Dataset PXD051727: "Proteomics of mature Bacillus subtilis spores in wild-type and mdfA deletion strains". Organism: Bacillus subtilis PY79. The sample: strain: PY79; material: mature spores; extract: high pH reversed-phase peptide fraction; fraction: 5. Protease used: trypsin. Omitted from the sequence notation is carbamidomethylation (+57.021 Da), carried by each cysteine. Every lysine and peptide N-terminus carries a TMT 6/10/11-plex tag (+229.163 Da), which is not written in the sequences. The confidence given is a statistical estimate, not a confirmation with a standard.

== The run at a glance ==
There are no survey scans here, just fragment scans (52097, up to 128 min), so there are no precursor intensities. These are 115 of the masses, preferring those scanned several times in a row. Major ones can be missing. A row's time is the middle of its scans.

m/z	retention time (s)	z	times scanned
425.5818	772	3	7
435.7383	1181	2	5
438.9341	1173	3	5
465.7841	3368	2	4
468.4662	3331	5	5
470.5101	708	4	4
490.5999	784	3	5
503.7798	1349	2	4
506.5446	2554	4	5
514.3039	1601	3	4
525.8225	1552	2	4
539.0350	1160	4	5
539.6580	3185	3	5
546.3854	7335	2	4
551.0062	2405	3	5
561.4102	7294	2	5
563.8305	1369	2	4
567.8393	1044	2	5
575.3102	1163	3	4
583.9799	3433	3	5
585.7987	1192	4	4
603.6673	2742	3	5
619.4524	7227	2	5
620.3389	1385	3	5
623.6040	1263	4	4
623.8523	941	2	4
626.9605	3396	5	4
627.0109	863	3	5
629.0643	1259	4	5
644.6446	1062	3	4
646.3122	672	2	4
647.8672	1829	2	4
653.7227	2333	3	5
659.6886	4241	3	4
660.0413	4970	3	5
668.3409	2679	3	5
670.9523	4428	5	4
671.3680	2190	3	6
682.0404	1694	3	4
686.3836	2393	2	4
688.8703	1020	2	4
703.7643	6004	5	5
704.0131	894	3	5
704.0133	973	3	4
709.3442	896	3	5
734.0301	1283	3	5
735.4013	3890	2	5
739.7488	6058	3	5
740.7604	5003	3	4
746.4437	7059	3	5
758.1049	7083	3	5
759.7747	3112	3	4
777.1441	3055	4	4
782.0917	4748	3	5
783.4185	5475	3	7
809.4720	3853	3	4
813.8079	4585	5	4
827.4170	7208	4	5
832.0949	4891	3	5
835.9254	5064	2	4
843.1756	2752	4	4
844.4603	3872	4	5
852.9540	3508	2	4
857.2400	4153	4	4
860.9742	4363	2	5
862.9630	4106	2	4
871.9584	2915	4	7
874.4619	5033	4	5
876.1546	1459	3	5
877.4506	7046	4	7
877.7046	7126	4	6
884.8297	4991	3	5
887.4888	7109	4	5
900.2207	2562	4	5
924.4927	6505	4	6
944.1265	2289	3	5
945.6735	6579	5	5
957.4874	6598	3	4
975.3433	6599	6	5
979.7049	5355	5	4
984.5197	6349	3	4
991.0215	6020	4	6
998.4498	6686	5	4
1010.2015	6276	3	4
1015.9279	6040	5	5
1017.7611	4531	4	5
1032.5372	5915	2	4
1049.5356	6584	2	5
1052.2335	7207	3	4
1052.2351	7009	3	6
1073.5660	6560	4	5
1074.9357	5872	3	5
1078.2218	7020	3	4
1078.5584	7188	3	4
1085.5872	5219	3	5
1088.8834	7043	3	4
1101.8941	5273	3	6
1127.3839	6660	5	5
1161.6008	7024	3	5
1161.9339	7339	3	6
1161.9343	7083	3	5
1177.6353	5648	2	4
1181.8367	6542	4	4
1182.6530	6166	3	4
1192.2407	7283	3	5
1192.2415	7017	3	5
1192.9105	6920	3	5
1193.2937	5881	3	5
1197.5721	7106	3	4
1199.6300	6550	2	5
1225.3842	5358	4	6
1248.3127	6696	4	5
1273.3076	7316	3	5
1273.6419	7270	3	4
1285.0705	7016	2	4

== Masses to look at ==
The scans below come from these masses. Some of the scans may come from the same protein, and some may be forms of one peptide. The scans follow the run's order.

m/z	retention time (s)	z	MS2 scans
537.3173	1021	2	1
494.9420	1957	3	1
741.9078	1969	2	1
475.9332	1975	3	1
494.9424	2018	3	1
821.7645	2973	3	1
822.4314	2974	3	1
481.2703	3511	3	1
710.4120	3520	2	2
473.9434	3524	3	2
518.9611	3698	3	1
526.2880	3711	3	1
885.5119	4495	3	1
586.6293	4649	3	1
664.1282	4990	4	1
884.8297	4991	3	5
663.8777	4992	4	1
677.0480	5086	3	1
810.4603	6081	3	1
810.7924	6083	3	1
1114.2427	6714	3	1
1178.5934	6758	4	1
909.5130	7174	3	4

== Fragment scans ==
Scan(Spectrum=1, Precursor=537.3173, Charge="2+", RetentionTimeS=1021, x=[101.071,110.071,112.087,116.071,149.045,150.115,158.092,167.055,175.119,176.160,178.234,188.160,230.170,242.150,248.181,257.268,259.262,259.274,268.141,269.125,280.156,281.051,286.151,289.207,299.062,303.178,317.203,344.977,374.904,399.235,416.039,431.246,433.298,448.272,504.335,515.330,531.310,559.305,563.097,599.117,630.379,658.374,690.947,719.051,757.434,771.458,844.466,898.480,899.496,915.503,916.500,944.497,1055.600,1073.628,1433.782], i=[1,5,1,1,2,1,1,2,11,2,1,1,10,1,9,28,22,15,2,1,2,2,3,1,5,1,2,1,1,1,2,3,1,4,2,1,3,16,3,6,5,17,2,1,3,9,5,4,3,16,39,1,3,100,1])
Assigned peaks:
175.119  y1
303.178  y2
515.330  y4
757.434  y6
317.203  b1
431.246  b2
559.305  b3
658.374  b4
771.458  b5
158.092  y1-NH3
286.151  y2-NH3
399.235  y3-NH3
289.207  a1
531.310  a3
630.379  a4
1073.628  parent
101.071  imm(Q)
112.087  imm(R-NH3)
230.170  cleaved tag
Candidates, best first:
* SNQVIQR, probability 0.99

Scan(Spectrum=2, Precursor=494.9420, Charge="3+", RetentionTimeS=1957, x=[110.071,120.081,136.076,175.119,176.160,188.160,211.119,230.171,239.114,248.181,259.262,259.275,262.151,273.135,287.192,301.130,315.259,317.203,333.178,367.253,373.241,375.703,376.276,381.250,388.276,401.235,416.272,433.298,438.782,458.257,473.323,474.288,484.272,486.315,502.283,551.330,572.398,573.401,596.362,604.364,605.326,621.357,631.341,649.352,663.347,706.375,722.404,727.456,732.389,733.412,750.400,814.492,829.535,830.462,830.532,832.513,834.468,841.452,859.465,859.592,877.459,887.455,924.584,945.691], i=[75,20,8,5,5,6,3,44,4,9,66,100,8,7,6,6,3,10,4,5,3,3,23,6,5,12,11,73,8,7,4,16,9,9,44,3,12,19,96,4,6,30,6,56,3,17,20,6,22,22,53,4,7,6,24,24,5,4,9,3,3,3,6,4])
Assigned peaks:
376.276  y1
433.298  y2
596.362  y3
834.468  y5
287.192  b1
401.235  b2
502.283  b3
649.352  b4
750.400  b5
887.455  b6
416.272  y2-NH3
484.272  b3-H2O
631.341  b4-H2O
732.389  b5-H2O
373.241  a2
474.288  a3
621.357  a4
722.404  a5
859.465  a6
211.119  internal-TH-CO
239.114  internal-TH
273.135  internal-HY-CO
301.130  internal-HY
110.071  imm(H)
120.081  imm(F)
136.076  imm(Y)
230.171  cleaved tag
Candidates, best first:
* GNTFTHYGK, probability 0.99

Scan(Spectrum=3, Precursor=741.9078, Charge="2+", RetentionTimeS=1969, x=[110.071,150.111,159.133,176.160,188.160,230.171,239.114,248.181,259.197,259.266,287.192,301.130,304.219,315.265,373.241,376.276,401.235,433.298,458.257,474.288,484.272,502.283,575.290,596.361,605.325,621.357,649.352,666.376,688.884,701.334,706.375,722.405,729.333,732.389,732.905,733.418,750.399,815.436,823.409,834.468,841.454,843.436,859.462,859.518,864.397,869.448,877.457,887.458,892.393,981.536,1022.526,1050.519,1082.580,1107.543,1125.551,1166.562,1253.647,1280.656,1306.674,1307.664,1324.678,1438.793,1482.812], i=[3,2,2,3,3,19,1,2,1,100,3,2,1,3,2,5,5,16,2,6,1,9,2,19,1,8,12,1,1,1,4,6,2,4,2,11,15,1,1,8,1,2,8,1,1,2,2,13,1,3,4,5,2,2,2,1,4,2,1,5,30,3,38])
Same neutral mass as scan 2, at another charge and at about the same time. The peaks in common include that scan's b3, b4, b5, b6, y1, y2, y3 and y5.
Assigned peaks:
376.276  y1
433.298  y2
596.361  y3
733.418  y4
834.468  y5
981.536  y6
1082.580  y7
287.192  b1
401.235  b2
502.283  b3
649.352  b4
750.399  b5
887.458  b6
1050.519  b7
1107.543  b8
484.272  b3-H2O
732.389  b5-H2O
869.448  b6-H2O
259.197  a1
373.241  a2
474.288  a3
621.357  a4
722.405  a5
859.462  a6
1022.526  a7
732.905  parent-H2O 2+
1482.812  parent
110.071  imm(H)
230.171  cleaved tag
Candidates, best first:
* GNTFTHYGK, probability 0.99

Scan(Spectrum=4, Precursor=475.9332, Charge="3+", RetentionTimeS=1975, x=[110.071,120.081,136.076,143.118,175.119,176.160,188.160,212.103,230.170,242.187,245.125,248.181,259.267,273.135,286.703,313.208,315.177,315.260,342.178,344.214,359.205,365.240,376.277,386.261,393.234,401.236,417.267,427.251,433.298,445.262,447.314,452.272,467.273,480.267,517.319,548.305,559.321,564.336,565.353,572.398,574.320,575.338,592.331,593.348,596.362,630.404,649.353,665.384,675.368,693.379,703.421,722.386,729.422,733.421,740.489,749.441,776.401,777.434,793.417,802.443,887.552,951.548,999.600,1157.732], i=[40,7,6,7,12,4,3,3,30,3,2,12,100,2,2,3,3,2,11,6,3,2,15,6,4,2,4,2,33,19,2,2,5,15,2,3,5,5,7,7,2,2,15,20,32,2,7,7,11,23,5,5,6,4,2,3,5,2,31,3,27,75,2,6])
Against scan 3, the neutral mass is about 57.02 Da lighter. Recurring here: that scan's y1, y2, y3 and y4. Moved by the same mass: scan 3's b2 to 344.214 (b1 here), b3 to 445.262 (b2 here), b4 to 592.331 (b3 here), b5 to 693.379 (b4 here).
Assigned peaks:
376.277  y1
433.298  y2
596.362  y3
733.421  y4
344.214  b1
445.262  b2
592.331  b3
693.379  b4
427.251  b2-H2O
574.320  b3-H2O
675.368  b4-H2O
417.267  a2
564.336  a3
665.384  a4
110.071  imm(H)
120.081  imm(F)
136.076  imm(Y)
230.170  cleaved tag
Candidates, best first:
* NTFTHYGK, probability 0.99

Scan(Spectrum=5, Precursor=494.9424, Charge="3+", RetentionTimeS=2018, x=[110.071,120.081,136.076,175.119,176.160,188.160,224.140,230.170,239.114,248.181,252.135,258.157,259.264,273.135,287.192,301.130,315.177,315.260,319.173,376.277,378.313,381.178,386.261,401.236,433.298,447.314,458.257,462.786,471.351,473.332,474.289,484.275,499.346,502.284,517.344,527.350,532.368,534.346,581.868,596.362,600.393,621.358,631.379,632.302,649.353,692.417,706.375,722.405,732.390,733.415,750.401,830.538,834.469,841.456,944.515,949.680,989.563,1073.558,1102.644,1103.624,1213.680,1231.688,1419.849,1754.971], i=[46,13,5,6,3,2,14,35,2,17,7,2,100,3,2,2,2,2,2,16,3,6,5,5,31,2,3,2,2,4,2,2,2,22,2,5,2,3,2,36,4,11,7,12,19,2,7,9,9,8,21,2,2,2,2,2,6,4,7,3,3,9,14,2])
The same precursor as scan 2. Recurring here: that scan's b2, b3, b4, b5, y1, y2, y3 and y5.
Assigned peaks:
376.277  y1
433.298  y2
596.362  y3
733.415  y4
834.469  y5
287.192  b1
401.236  b2
502.284  b3
649.353  b4
750.401  b5
484.275  b3-H2O
732.390  b5-H2O
474.289  a3
621.358  a4
722.405  a5
239.114  internal-TH
273.135  internal-HY-CO
301.130  internal-HY
110.071  imm(H)
120.081  imm(F)
136.076  imm(Y)
230.170  cleaved tag
Candidates, best first:
* GNTFTHYGK, probability 0.99

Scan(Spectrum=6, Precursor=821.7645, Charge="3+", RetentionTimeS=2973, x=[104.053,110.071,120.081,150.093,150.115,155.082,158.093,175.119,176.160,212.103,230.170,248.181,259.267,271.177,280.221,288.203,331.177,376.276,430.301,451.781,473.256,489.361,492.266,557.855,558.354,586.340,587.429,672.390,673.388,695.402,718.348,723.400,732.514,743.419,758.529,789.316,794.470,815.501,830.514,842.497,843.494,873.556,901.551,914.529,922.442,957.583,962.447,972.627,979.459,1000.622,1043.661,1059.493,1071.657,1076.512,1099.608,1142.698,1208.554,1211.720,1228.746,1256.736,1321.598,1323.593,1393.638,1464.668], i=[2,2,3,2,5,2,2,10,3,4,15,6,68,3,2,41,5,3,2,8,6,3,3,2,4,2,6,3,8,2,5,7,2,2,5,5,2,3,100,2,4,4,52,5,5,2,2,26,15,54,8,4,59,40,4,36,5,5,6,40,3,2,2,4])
Assigned peaks:
175.119  y1
288.203  y2
718.348  y6
922.442  y8
979.459  y9
1076.512  y10
1321.598  y12
587.429  b1
830.514  b3
901.551  b4
1000.622  b5
1071.657  b6
1142.698  b7
1256.736  b8
158.093  y1-NH3
271.177  y2-NH3
1059.493  y10-NH3
873.556  a4
972.627  a5
1043.661  a6
1228.746  a8
155.082  internal-PG
212.103  internal-PGG
104.053  imm(M)
120.081  imm(F)
230.170  cleaved tag
Candidates, best first:
* KQDAVAANMPGGFSNNDIR, probability 0.99

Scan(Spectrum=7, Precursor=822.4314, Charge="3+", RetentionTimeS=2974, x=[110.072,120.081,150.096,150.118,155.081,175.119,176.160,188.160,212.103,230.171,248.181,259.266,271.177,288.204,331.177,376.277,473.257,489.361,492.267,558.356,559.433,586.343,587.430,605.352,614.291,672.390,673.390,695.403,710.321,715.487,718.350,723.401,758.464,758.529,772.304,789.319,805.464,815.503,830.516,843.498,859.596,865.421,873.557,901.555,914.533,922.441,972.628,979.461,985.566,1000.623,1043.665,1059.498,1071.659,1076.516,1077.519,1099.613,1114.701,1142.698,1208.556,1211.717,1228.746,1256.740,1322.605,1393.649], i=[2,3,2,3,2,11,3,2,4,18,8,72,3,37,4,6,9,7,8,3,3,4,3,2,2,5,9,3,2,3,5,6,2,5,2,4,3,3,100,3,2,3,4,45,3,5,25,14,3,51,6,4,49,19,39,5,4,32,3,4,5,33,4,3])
Assigned peaks:
175.119  y1
288.204  y2
718.350  y6
865.421  y7
922.441  y8
979.461  y9
1076.516  y10
587.430  b1
715.487  b2
830.516  b3
901.555  b4
1000.623  b5
1071.659  b6
1142.698  b7
1256.740  b8
271.177  y2-NH3
614.291  y5-NH3
1059.498  y10-NH3
559.433  a1
873.557  a4
972.628  a5
1043.665  a6
1114.701  a7
1228.746  a8
155.081  internal-PG
212.103  internal-PGG
120.081  imm(F)
230.171  cleaved tag
1077.519  y10 13C
Candidates, best first:
* KQDAVAANMPGGFSNNDIR selected as M+2, probability 0.98

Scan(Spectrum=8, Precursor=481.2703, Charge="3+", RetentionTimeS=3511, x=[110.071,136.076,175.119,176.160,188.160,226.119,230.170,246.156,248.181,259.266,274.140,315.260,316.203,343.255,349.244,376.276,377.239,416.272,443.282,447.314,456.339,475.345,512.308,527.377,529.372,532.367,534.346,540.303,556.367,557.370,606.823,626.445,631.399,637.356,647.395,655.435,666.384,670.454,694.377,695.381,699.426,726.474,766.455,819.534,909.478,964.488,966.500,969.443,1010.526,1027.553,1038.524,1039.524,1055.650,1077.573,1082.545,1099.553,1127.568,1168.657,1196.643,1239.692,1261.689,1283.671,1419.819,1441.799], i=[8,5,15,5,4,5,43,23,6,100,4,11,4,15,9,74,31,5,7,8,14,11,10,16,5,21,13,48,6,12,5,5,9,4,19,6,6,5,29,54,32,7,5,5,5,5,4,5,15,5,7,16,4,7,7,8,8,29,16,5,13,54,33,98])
Assigned peaks:
175.119  y1
246.156  y2
1099.553  y10
343.255  b1
456.339  b2
527.377  b3
655.435  b4
726.474  b5
1196.643  b9
969.443  y9-NH3
315.260  a1
1168.657  a9
1441.799  parent
136.076  imm(Y)
230.170  cleaved tag
Candidates, best first:
* LLAQAVYGEAR, carrying a sodium ion in place of a proton (+21.982 Da) at an undetermined site, probability 0.40
* something else, probability 0.60

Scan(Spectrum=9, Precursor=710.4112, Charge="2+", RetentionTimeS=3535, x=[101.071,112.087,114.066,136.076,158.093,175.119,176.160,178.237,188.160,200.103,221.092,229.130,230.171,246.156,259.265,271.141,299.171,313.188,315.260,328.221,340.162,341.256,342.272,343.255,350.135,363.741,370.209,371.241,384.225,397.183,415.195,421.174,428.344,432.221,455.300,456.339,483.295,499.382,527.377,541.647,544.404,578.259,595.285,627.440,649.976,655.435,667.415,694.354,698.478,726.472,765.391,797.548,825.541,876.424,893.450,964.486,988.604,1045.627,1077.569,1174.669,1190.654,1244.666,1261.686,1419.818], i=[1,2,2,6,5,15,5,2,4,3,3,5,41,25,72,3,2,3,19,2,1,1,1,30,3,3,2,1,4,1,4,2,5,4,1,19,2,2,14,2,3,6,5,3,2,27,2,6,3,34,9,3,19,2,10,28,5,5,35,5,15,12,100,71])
Assigned peaks:
175.119  y1
246.156  y2
432.221  y4
595.285  y5
694.354  y6
765.391  y7
893.450  y8
964.486  y9
1077.569  y10
343.255  b1
456.339  b2
527.377  b3
655.435  b4
726.472  b5
825.541  b6
988.604  b7
1045.627  b8
1174.669  b9
158.093  y1-NH3
229.130  y2-NH3
415.195  y4-NH3
578.259  y5-NH3
876.424  y8-NH3
315.260  a1
428.344  a2
499.382  a3
627.440  a4
698.478  a5
797.548  a6
1419.818  parent
200.103  internal-AQ
221.092  internal-YG
271.141  internal-AQA
299.171  internal-QAV
313.188  internal-LAQ
350.135  internal-YGE
370.209  internal-AQAV
384.225  internal-LAQA
421.174  internal-YGEA
101.071  imm(Q)
112.087  imm(R-NH3)
136.076  imm(Y)
230.171  cleaved tag
Candidates, best first:
* LLAQAVYGEAR, probability 0.99

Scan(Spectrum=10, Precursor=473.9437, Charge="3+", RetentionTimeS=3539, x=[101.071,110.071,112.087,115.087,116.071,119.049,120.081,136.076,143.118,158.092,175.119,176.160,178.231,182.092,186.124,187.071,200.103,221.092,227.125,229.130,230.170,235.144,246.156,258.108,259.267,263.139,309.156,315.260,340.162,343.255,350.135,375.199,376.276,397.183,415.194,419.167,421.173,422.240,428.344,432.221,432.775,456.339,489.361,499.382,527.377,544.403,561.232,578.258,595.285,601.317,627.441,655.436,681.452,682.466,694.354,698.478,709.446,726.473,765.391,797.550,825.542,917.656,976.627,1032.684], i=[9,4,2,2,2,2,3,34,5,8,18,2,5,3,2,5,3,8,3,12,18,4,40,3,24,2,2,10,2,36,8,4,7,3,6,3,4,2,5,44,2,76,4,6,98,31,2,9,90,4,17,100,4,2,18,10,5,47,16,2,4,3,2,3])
The same neutral mass as scan 9, in a different charge state and at about the same time. The peaks in common include that scan's b5, b6, y1, y2, y4, y5, y6 and y7.
Assigned peaks:
175.119  y1
246.156  y2
375.199  y3
432.221  y4
595.285  y5
694.354  y6
765.391  y7
343.255  b1
456.339  b2
527.377  b3
655.436  b4
726.473  b5
825.542  b6
158.092  y1-NH3
229.130  y2-NH3
415.194  y4-NH3
578.258  y5-NH3
709.446  b5-NH3
315.260  a1
428.344  a2
499.382  a3
627.441  a4
698.478  a5
797.550  a6
187.071  internal-GE
200.103  internal-AQ
221.092  internal-YG
235.144  internal-VY-CO
258.108  internal-GEA
263.139  internal-VY
350.135  internal-YGE
421.173  internal-YGEA
101.071  imm(Q)
112.087  imm(R-NH3)
136.076  imm(Y)
230.170  cleaved tag
Candidates, best first:
* LLAQAVYGEAR, probability 0.99

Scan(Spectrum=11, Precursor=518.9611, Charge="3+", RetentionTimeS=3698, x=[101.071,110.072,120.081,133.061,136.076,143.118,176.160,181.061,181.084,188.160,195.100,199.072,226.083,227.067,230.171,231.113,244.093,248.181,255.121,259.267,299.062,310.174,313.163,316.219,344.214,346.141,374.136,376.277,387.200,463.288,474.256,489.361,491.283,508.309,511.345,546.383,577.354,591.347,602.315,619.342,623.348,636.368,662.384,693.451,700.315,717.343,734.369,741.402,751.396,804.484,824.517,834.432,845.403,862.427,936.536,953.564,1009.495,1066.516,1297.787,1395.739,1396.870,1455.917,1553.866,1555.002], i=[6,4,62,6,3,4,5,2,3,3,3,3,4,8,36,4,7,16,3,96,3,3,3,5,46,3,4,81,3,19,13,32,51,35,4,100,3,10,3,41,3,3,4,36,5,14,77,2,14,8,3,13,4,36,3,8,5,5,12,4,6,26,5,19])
Assigned peaks:
376.277  y1
489.361  y2
546.383  y3
693.451  y4
936.536  y6
344.214  b1
491.283  b2
619.342  b3
734.369  b4
862.427  b5
1009.495  b6
1066.516  b7
804.484  y5-NH3
474.256  b2-NH3
602.315  b3-NH3
717.343  b4-NH3
845.403  b5-NH3
316.219  a1
463.288  a2
591.347  a3
834.432  a5
244.093  internal-QD
101.071  imm(Q)
120.081  imm(F)
230.171  cleaved tag
Candidates, best first:
* NFQDQFGLK, probability 0.99

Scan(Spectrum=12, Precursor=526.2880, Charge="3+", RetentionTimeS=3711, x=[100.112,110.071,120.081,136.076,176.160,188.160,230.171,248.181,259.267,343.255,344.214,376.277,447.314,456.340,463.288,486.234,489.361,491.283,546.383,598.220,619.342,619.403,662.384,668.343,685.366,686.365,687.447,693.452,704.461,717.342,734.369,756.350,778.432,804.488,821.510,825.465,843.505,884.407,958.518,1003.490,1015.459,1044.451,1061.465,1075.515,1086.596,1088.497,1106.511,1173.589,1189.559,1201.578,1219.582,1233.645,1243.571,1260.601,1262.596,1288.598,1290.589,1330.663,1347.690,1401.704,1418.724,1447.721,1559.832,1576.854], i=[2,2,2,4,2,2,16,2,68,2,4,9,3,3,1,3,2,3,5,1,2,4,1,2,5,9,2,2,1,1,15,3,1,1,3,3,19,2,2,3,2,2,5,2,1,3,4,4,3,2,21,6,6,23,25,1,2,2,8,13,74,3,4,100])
Assigned peaks:
376.277  y1
489.361  y2
546.383  y3
693.452  y4
821.510  y5
958.518  y6
1233.645  y8
344.214  b1
491.283  b2
619.342  b3
756.350  b4
884.407  b5
1088.497  b7
1201.578  b8
804.488  y5-NH3
463.288  a2
1173.589  a8
1576.854  parent
120.081  imm(F)
230.171  cleaved tag
Candidates, best first:
* NFQDQFGLK + a sodium ion in place of a proton (+21.982 Da) (site open), probability 0.40
* something else, probability 0.60

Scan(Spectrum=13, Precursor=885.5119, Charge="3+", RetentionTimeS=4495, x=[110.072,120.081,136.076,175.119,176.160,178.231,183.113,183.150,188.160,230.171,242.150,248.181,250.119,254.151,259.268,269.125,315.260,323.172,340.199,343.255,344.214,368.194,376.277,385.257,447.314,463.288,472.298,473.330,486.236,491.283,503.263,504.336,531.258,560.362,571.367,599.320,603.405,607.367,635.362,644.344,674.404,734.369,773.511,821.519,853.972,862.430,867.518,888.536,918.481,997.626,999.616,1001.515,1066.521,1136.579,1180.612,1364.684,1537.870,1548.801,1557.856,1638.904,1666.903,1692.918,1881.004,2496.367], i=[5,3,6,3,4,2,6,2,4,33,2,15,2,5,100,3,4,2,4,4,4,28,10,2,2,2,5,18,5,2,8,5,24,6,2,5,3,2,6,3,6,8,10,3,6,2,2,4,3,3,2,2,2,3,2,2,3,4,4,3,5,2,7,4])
Assigned peaks:
376.277  y1
447.314  y2
504.336  y3
603.405  y4
773.511  y6
888.536  y7
344.214  b1
491.283  b2
734.369  b4
862.430  b5
1066.521  b7
463.288  a2
120.081  imm(F)
230.171  cleaved tag
Candidates, best first:
* NFQDQFGLKEVDGLVGAK selected as M+2, probability 0.90

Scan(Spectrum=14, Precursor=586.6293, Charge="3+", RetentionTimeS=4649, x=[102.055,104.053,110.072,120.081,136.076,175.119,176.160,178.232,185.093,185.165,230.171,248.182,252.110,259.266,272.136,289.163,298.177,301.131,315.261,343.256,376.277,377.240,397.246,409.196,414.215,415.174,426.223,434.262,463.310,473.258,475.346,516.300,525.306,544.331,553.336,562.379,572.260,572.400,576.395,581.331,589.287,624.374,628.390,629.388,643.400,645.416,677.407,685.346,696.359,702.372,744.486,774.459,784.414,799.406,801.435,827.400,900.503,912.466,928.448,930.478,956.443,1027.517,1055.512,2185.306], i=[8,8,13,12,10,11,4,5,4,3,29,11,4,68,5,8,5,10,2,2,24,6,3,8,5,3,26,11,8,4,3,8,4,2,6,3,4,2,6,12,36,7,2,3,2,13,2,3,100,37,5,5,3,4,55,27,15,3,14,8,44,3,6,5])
Assigned peaks: -
Candidates, best first: unknown
Some peaks fit a peptide that may have been co-isolated: FGFDMEVLYHNR, 3+, precursor 586.30. Ions: y1 175.119, y2 289.163, y3 426.223, b2 434.262, b3 581.331, y4 589.287, b4 696.359, y5 702.372, y6 801.435, b5 827.400, y7 930.478, b6 956.443, b7 1055.512

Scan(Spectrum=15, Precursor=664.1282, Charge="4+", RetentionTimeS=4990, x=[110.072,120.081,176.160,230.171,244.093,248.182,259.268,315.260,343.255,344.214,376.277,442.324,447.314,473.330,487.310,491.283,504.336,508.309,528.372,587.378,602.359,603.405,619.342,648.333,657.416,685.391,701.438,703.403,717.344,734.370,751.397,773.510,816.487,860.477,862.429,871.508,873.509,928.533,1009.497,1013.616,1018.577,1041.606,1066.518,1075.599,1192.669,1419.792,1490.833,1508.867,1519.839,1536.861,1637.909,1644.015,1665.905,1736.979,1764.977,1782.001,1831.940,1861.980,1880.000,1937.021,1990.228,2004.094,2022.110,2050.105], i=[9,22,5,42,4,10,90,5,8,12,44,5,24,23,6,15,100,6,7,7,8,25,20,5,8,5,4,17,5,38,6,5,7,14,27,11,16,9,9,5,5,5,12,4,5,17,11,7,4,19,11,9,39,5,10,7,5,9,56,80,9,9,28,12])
Assigned peaks:
376.277  y1
447.314  y2
504.336  y3
603.405  y4
773.510  y6
1644.015  y12
344.214  b1
491.283  b2
619.342  b3
734.370  b4
862.429  b5
1009.497  b6
1066.518  b7
1536.861  b9
1665.905  b10
1764.977  b11
1880.000  b12
1937.021  b13
2050.105  b14
487.310  y3-NH3
871.508  y7-NH3
717.344  b4-NH3
1519.839  b9-NH3
1861.980  b12-H2O
1508.867  a9
1637.909  a10
1736.979  a11
2022.110  a14
244.093  internal-QD
528.372  internal-GLK
657.416  internal-GLKE
120.081  imm(F)
230.171  cleaved tag
Candidates, best first:
* NFQDQFGLKEVDGLVGAK selected as M+1, probability 0.99

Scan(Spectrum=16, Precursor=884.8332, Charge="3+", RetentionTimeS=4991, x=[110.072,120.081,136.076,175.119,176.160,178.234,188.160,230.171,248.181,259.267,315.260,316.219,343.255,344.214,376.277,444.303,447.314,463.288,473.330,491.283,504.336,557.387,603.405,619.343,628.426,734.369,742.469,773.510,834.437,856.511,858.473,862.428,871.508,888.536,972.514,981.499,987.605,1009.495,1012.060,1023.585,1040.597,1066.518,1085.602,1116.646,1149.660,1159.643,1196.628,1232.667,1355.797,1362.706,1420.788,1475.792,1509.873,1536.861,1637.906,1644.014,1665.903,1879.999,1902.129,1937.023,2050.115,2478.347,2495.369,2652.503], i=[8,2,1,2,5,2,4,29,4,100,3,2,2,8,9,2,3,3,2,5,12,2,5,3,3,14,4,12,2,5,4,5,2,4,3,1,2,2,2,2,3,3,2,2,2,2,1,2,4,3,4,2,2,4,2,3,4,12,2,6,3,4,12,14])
Against scan 11, this peptide measures about 1097.62 Da heavier. Recurring here: scan 11's b1, b2, b3, b4, b5, b6, b7 and y1. Moved by the same mass: scan 11's y3 to 1644.014 (y12 here).
Assigned peaks:
376.277  y1
447.314  y2
504.336  y3
603.405  y4
773.510  y6
888.536  y7
987.605  y8
1116.646  y9
1644.014  y12
344.214  b1
491.283  b2
619.343  b3
734.369  b4
862.428  b5
1009.495  b6
1066.518  b7
1536.861  b9
1665.903  b10
1879.999  b12
1937.023  b13
2050.115  b14
871.508  y7-NH3
1902.129  y14-NH3
316.219  a1
463.288  a2
834.437  a5
981.499  a6
1637.906  a10
2652.503  parent
120.081  imm(F)
230.171  cleaved tag
Candidates, best first:
* NFQDQFGLKEVDGLVGAK, probability 0.99
Likely interfering peptide: ITLANNPSHLEFINPIVEGSTR, 3+, precursor 884.48. Ions: y1 175.119, b2 444.303, b3 557.387, b4 628.426, b5 742.469, b6 856.511, y8 858.473, y9 972.514, b8 1040.597, y10 1085.602, y11 1232.667

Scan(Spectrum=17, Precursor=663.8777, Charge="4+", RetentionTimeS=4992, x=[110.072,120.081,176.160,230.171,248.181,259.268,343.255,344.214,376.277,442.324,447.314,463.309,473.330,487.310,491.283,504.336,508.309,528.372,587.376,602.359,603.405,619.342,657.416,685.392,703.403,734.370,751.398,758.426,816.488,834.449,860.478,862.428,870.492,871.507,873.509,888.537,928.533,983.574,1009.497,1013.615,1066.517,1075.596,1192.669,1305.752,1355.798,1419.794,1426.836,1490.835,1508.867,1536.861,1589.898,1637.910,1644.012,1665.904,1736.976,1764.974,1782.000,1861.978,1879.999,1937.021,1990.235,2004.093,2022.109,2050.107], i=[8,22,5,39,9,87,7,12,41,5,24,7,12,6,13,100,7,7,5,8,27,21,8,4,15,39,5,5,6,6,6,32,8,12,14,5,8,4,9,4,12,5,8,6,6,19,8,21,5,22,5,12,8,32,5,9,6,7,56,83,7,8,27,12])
The same neutral mass as scan 16, at another charge and at about the same time. Recurring here: scan 16's b13, b14, y1, y2, y3, y4, y7 and y12.
Assigned peaks:
376.277  y1
447.314  y2
504.336  y3
603.405  y4
888.537  y7
1644.012  y12
344.214  b1
491.283  b2
619.342  b3
734.370  b4
862.428  b5
1009.497  b6
1066.517  b7
1536.861  b9
1665.904  b10
1764.974  b11
1879.999  b12
1937.021  b13
2050.107  b14
487.310  y3-NH3
871.507  y7-NH3
1861.978  b12-H2O
1508.867  a9
1637.910  a10
1736.976  a11
2022.109  a14
528.372  internal-GLK
657.416  internal-GLKE
120.081  imm(F)
230.171  cleaved tag
Candidates, best first:
* NFQDQFGLKEVDGLVGAK, probability 0.99

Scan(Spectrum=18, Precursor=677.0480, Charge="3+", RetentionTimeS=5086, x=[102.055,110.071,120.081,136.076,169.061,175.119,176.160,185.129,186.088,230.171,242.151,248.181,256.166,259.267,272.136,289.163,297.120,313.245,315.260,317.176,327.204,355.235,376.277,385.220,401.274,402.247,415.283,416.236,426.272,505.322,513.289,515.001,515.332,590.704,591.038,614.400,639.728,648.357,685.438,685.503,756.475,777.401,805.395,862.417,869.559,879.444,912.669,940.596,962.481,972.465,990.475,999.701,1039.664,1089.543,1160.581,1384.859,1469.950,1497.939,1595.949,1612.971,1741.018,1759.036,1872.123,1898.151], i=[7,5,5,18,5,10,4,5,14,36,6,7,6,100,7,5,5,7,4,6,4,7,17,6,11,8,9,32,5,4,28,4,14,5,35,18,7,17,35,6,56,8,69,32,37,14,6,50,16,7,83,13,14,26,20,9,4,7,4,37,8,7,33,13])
Assigned peaks:
175.119  y1
289.163  y2
402.247  y3
515.332  y4
614.400  y5
685.438  y6
756.475  y7
869.559  y8
940.596  y9
1039.664  y10
416.236  b2
513.289  b3
805.395  b5
862.417  b6
990.475  b7
1089.543  b8
1160.581  b9
272.136  y2-NH3
385.220  y3-NH3
972.465  b7-H2O
777.401  a5
962.481  a7
185.129  internal-AI
186.088  internal-GQ
242.151  internal-AAV
256.166  internal-AIA
327.204  internal-AIAA
355.235  internal-VAIA
102.055  imm(E)
136.076  imm(Y)
230.171  cleaved tag
Candidates, best first:
* GEPYEGQVAIAAVILNR, probability 0.99

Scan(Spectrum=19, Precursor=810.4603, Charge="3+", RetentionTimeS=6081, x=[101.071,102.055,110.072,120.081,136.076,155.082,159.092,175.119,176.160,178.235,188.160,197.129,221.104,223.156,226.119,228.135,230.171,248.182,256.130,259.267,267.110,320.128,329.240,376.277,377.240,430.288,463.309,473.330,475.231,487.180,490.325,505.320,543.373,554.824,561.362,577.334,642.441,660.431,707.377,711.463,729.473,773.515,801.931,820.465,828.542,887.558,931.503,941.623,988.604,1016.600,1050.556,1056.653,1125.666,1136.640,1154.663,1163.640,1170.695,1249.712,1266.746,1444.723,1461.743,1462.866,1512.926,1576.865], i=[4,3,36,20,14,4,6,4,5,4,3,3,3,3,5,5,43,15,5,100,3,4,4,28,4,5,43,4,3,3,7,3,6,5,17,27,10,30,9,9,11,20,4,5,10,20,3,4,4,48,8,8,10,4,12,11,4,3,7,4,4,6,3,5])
Assigned peaks:
376.277  y1
463.309  y2
707.377  y4
820.465  y5
1050.556  y7
1163.640  y8
377.240  b1
490.325  b2
561.362  b3
660.431  b4
773.515  b5
887.558  b6
1016.600  b7
577.334  b8 2+
1266.746  b9
223.156  y2-H2O 2+
931.503  y6-H2O
1136.640  b8-NH3
1249.712  b9-NH3
1462.866  b11-H2O
988.604  a7
228.135  internal-LN
267.110  internal-EH
102.055  imm(E)
110.072  imm(H)
120.081  imm(F)
230.171  cleaved tag
Candidates, best first:
* FIAVLNEHILTELEN[+0.9840]SK, probability 0.99

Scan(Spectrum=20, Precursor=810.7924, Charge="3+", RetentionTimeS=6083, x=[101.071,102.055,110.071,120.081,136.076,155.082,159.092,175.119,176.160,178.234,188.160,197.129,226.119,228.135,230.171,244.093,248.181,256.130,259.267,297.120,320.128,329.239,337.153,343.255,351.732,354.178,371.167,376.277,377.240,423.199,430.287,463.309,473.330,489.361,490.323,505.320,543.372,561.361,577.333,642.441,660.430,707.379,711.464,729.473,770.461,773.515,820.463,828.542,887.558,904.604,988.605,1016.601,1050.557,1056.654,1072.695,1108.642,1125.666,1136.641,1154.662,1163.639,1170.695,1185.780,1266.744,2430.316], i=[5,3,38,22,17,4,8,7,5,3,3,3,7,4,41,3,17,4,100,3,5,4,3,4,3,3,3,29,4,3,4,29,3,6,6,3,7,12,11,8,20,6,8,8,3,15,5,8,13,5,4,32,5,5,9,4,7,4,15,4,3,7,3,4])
Assigned peaks:
376.277  y1
463.309  y2
707.379  y4
820.463  y5
1050.557  y7
1163.639  y8
377.240  b1
490.323  b2
561.361  b3
660.430  b4
773.515  b5
887.558  b6
1016.601  b7
577.333  b8 2+
1266.744  b9
1136.641  b8-NH3
988.605  a7
228.135  internal-LN
244.093  internal-NE
102.055  imm(E)
110.071  imm(H)
120.081  imm(F)
230.171  cleaved tag
Candidates, best first:
* FIAVLNEHILTELEN[+0.9840]SK selected as M+1, probability 0.90

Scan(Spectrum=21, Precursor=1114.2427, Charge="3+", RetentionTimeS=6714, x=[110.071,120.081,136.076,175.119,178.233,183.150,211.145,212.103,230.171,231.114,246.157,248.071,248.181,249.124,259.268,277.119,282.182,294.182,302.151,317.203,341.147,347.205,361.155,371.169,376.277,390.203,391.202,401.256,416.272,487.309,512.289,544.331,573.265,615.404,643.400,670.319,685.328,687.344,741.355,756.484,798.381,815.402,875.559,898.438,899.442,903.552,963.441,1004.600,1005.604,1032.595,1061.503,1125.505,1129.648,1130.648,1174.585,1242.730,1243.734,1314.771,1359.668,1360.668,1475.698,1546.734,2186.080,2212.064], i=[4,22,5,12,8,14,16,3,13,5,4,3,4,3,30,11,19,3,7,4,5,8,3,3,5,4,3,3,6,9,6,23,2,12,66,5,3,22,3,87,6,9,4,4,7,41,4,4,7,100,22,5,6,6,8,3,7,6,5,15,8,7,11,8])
Assigned peaks:
175.119  y1
246.157  y2
347.205  y3
687.344  y6
815.402  y7
1125.505  y9
2212.064  y20
317.203  b1
416.272  b2
487.309  b3
544.331  b4
643.400  b5
756.484  b6
903.552  b7
1032.595  b8
1129.648  b9
1242.730  b10
573.265  y5-NH3
670.319  y6-NH3
798.381  y7-NH3
898.438  y8-CH4SO
1061.503  y9-CH4SO
1174.585  y10-CH4SO
1359.668  y12-CH4SO
615.404  a5
875.559  a7
1004.600  a8
183.150  internal-PL-CO
211.145  internal-PL
212.103  internal-PN
231.114  internal-FT-H2O
249.124  internal-FT
277.119  internal-FE
282.182  internal-PLA
341.147  internal-PNE
390.203  internal-IFE
391.202  internal-AFTA
120.081  imm(F)
136.076  imm(Y)
230.171  cleaved tag
1130.648  b9 13C
Candidates, best first:
* SVAGVIFEPLAFTAVADGQIYM[+15.9949]QPNETAR, probability 0.99

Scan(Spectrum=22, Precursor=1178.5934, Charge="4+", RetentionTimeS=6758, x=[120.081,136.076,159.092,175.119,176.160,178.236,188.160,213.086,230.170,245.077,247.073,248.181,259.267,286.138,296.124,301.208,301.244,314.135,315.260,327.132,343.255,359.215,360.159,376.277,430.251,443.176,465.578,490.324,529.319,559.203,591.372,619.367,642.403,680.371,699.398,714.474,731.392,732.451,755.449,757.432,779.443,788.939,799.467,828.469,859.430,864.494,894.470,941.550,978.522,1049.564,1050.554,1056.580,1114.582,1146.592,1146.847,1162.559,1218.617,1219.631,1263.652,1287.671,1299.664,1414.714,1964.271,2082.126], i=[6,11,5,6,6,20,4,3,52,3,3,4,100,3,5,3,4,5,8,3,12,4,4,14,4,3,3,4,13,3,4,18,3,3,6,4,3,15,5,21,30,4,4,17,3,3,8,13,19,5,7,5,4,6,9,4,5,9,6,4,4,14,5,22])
Assigned peaks:
376.277  y1
714.474  y4
755.449  y10 2+
2082.126  y16
1218.617  y29 3+
359.215  b1
430.251  b2
529.319  b3
642.403  b4
757.432  b5
828.469  b6
941.550  b7
1056.580  b8
1299.664  b10
1414.714  b11
286.138  internal-IN[+0.9840]G
296.124  internal-PSE-H2O
314.135  internal-PSE
327.132  internal-NPD
443.176  internal-PSEE
120.081  imm(F)
136.076  imm(Y)
159.092  imm(W)
230.170  cleaved tag
Candidates, best first:
* EAVLDAIN[+0.9840]GWDPSEEALYYFNPDTATSPWIWGRPQIK selected as M+2, probability 0.90

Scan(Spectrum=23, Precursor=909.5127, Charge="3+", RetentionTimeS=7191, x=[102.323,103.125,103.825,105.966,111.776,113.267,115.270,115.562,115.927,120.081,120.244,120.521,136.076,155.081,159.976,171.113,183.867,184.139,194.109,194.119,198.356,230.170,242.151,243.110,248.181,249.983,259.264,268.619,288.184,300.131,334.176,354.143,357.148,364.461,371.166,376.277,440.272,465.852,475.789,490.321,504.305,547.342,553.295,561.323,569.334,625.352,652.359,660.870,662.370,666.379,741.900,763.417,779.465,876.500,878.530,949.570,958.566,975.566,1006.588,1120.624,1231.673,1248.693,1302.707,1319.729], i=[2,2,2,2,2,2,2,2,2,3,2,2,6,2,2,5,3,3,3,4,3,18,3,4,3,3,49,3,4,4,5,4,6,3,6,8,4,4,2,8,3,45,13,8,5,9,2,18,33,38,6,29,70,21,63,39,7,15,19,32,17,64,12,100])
Assigned peaks: -
Candidates, best first: unassigned

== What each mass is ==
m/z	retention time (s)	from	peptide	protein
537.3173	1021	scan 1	SNQVIQR	sleB
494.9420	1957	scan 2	GNTFTHYGK	sleB
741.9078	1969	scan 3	GNTFTHYGK	sleB
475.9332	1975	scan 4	NTFTHYGK	sleB
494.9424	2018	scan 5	GNTFTHYGK	sleB
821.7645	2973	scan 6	KQDAVAANMPGGFSNNDIR	sleB
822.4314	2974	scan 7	KQDAVAANMPGGFSNNDIR selected as M+2	sleB
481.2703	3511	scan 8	LLAQAVYGEAR plus a sodium ion in place of a proton (+21.982 Da), site not determined (only a guess)	sleB, if the peptide is right
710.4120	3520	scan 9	LLAQAVYGEAR	sleB
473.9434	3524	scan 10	LLAQAVYGEAR	sleB
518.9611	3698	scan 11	NFQDQFGLK	sleB
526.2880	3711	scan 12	NFQDQFGLK with a sodium ion in place of a proton (+21.982 Da); the site is not settled (only a guess)	sleB, if the peptide is right
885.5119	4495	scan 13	NFQDQFGLKEVDGLVGAK selected as M+2	sleB
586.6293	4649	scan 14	not assigned	-
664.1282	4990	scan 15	NFQDQFGLKEVDGLVGAK selected as M+1	sleB
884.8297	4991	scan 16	NFQDQFGLKEVDGLVGAK	sleB
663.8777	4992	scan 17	NFQDQFGLKEVDGLVGAK	sleB
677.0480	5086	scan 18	GEPYEGQVAIAAVILNR	sleB
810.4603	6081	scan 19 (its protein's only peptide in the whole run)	FIAVLNEHILTELEN[+0.9840]SK	gdpP (rests on one peptide)
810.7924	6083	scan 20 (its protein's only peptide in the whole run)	FIAVLNEHILTELEN[+0.9840]SK selected as M+1	gdpP (rests on one peptide)
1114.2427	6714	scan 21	SVAGVIFEPLAFTAVADGQIYM[+15.9949]QPNETAR	sleB
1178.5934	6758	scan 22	EAVLDAIN[+0.9840]GWDPSEEALYYFNPDTATSPWIWGRPQIK selected as M+2	sleB
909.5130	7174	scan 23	not assigned	-

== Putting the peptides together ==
- Scans 1, 2, 3, 4, 5, 6, 7, 9, 10, 11, 13, 15, 16, 17, 18, 21 and 22: 10 peptides of Spore cortex-lytic enzyme (sleB, P50739). These scans cover residues 31-37, 75-92, 115-123, 176-222 and 231-296 of its 305 residues. Scans 8 and 12 may belong here too.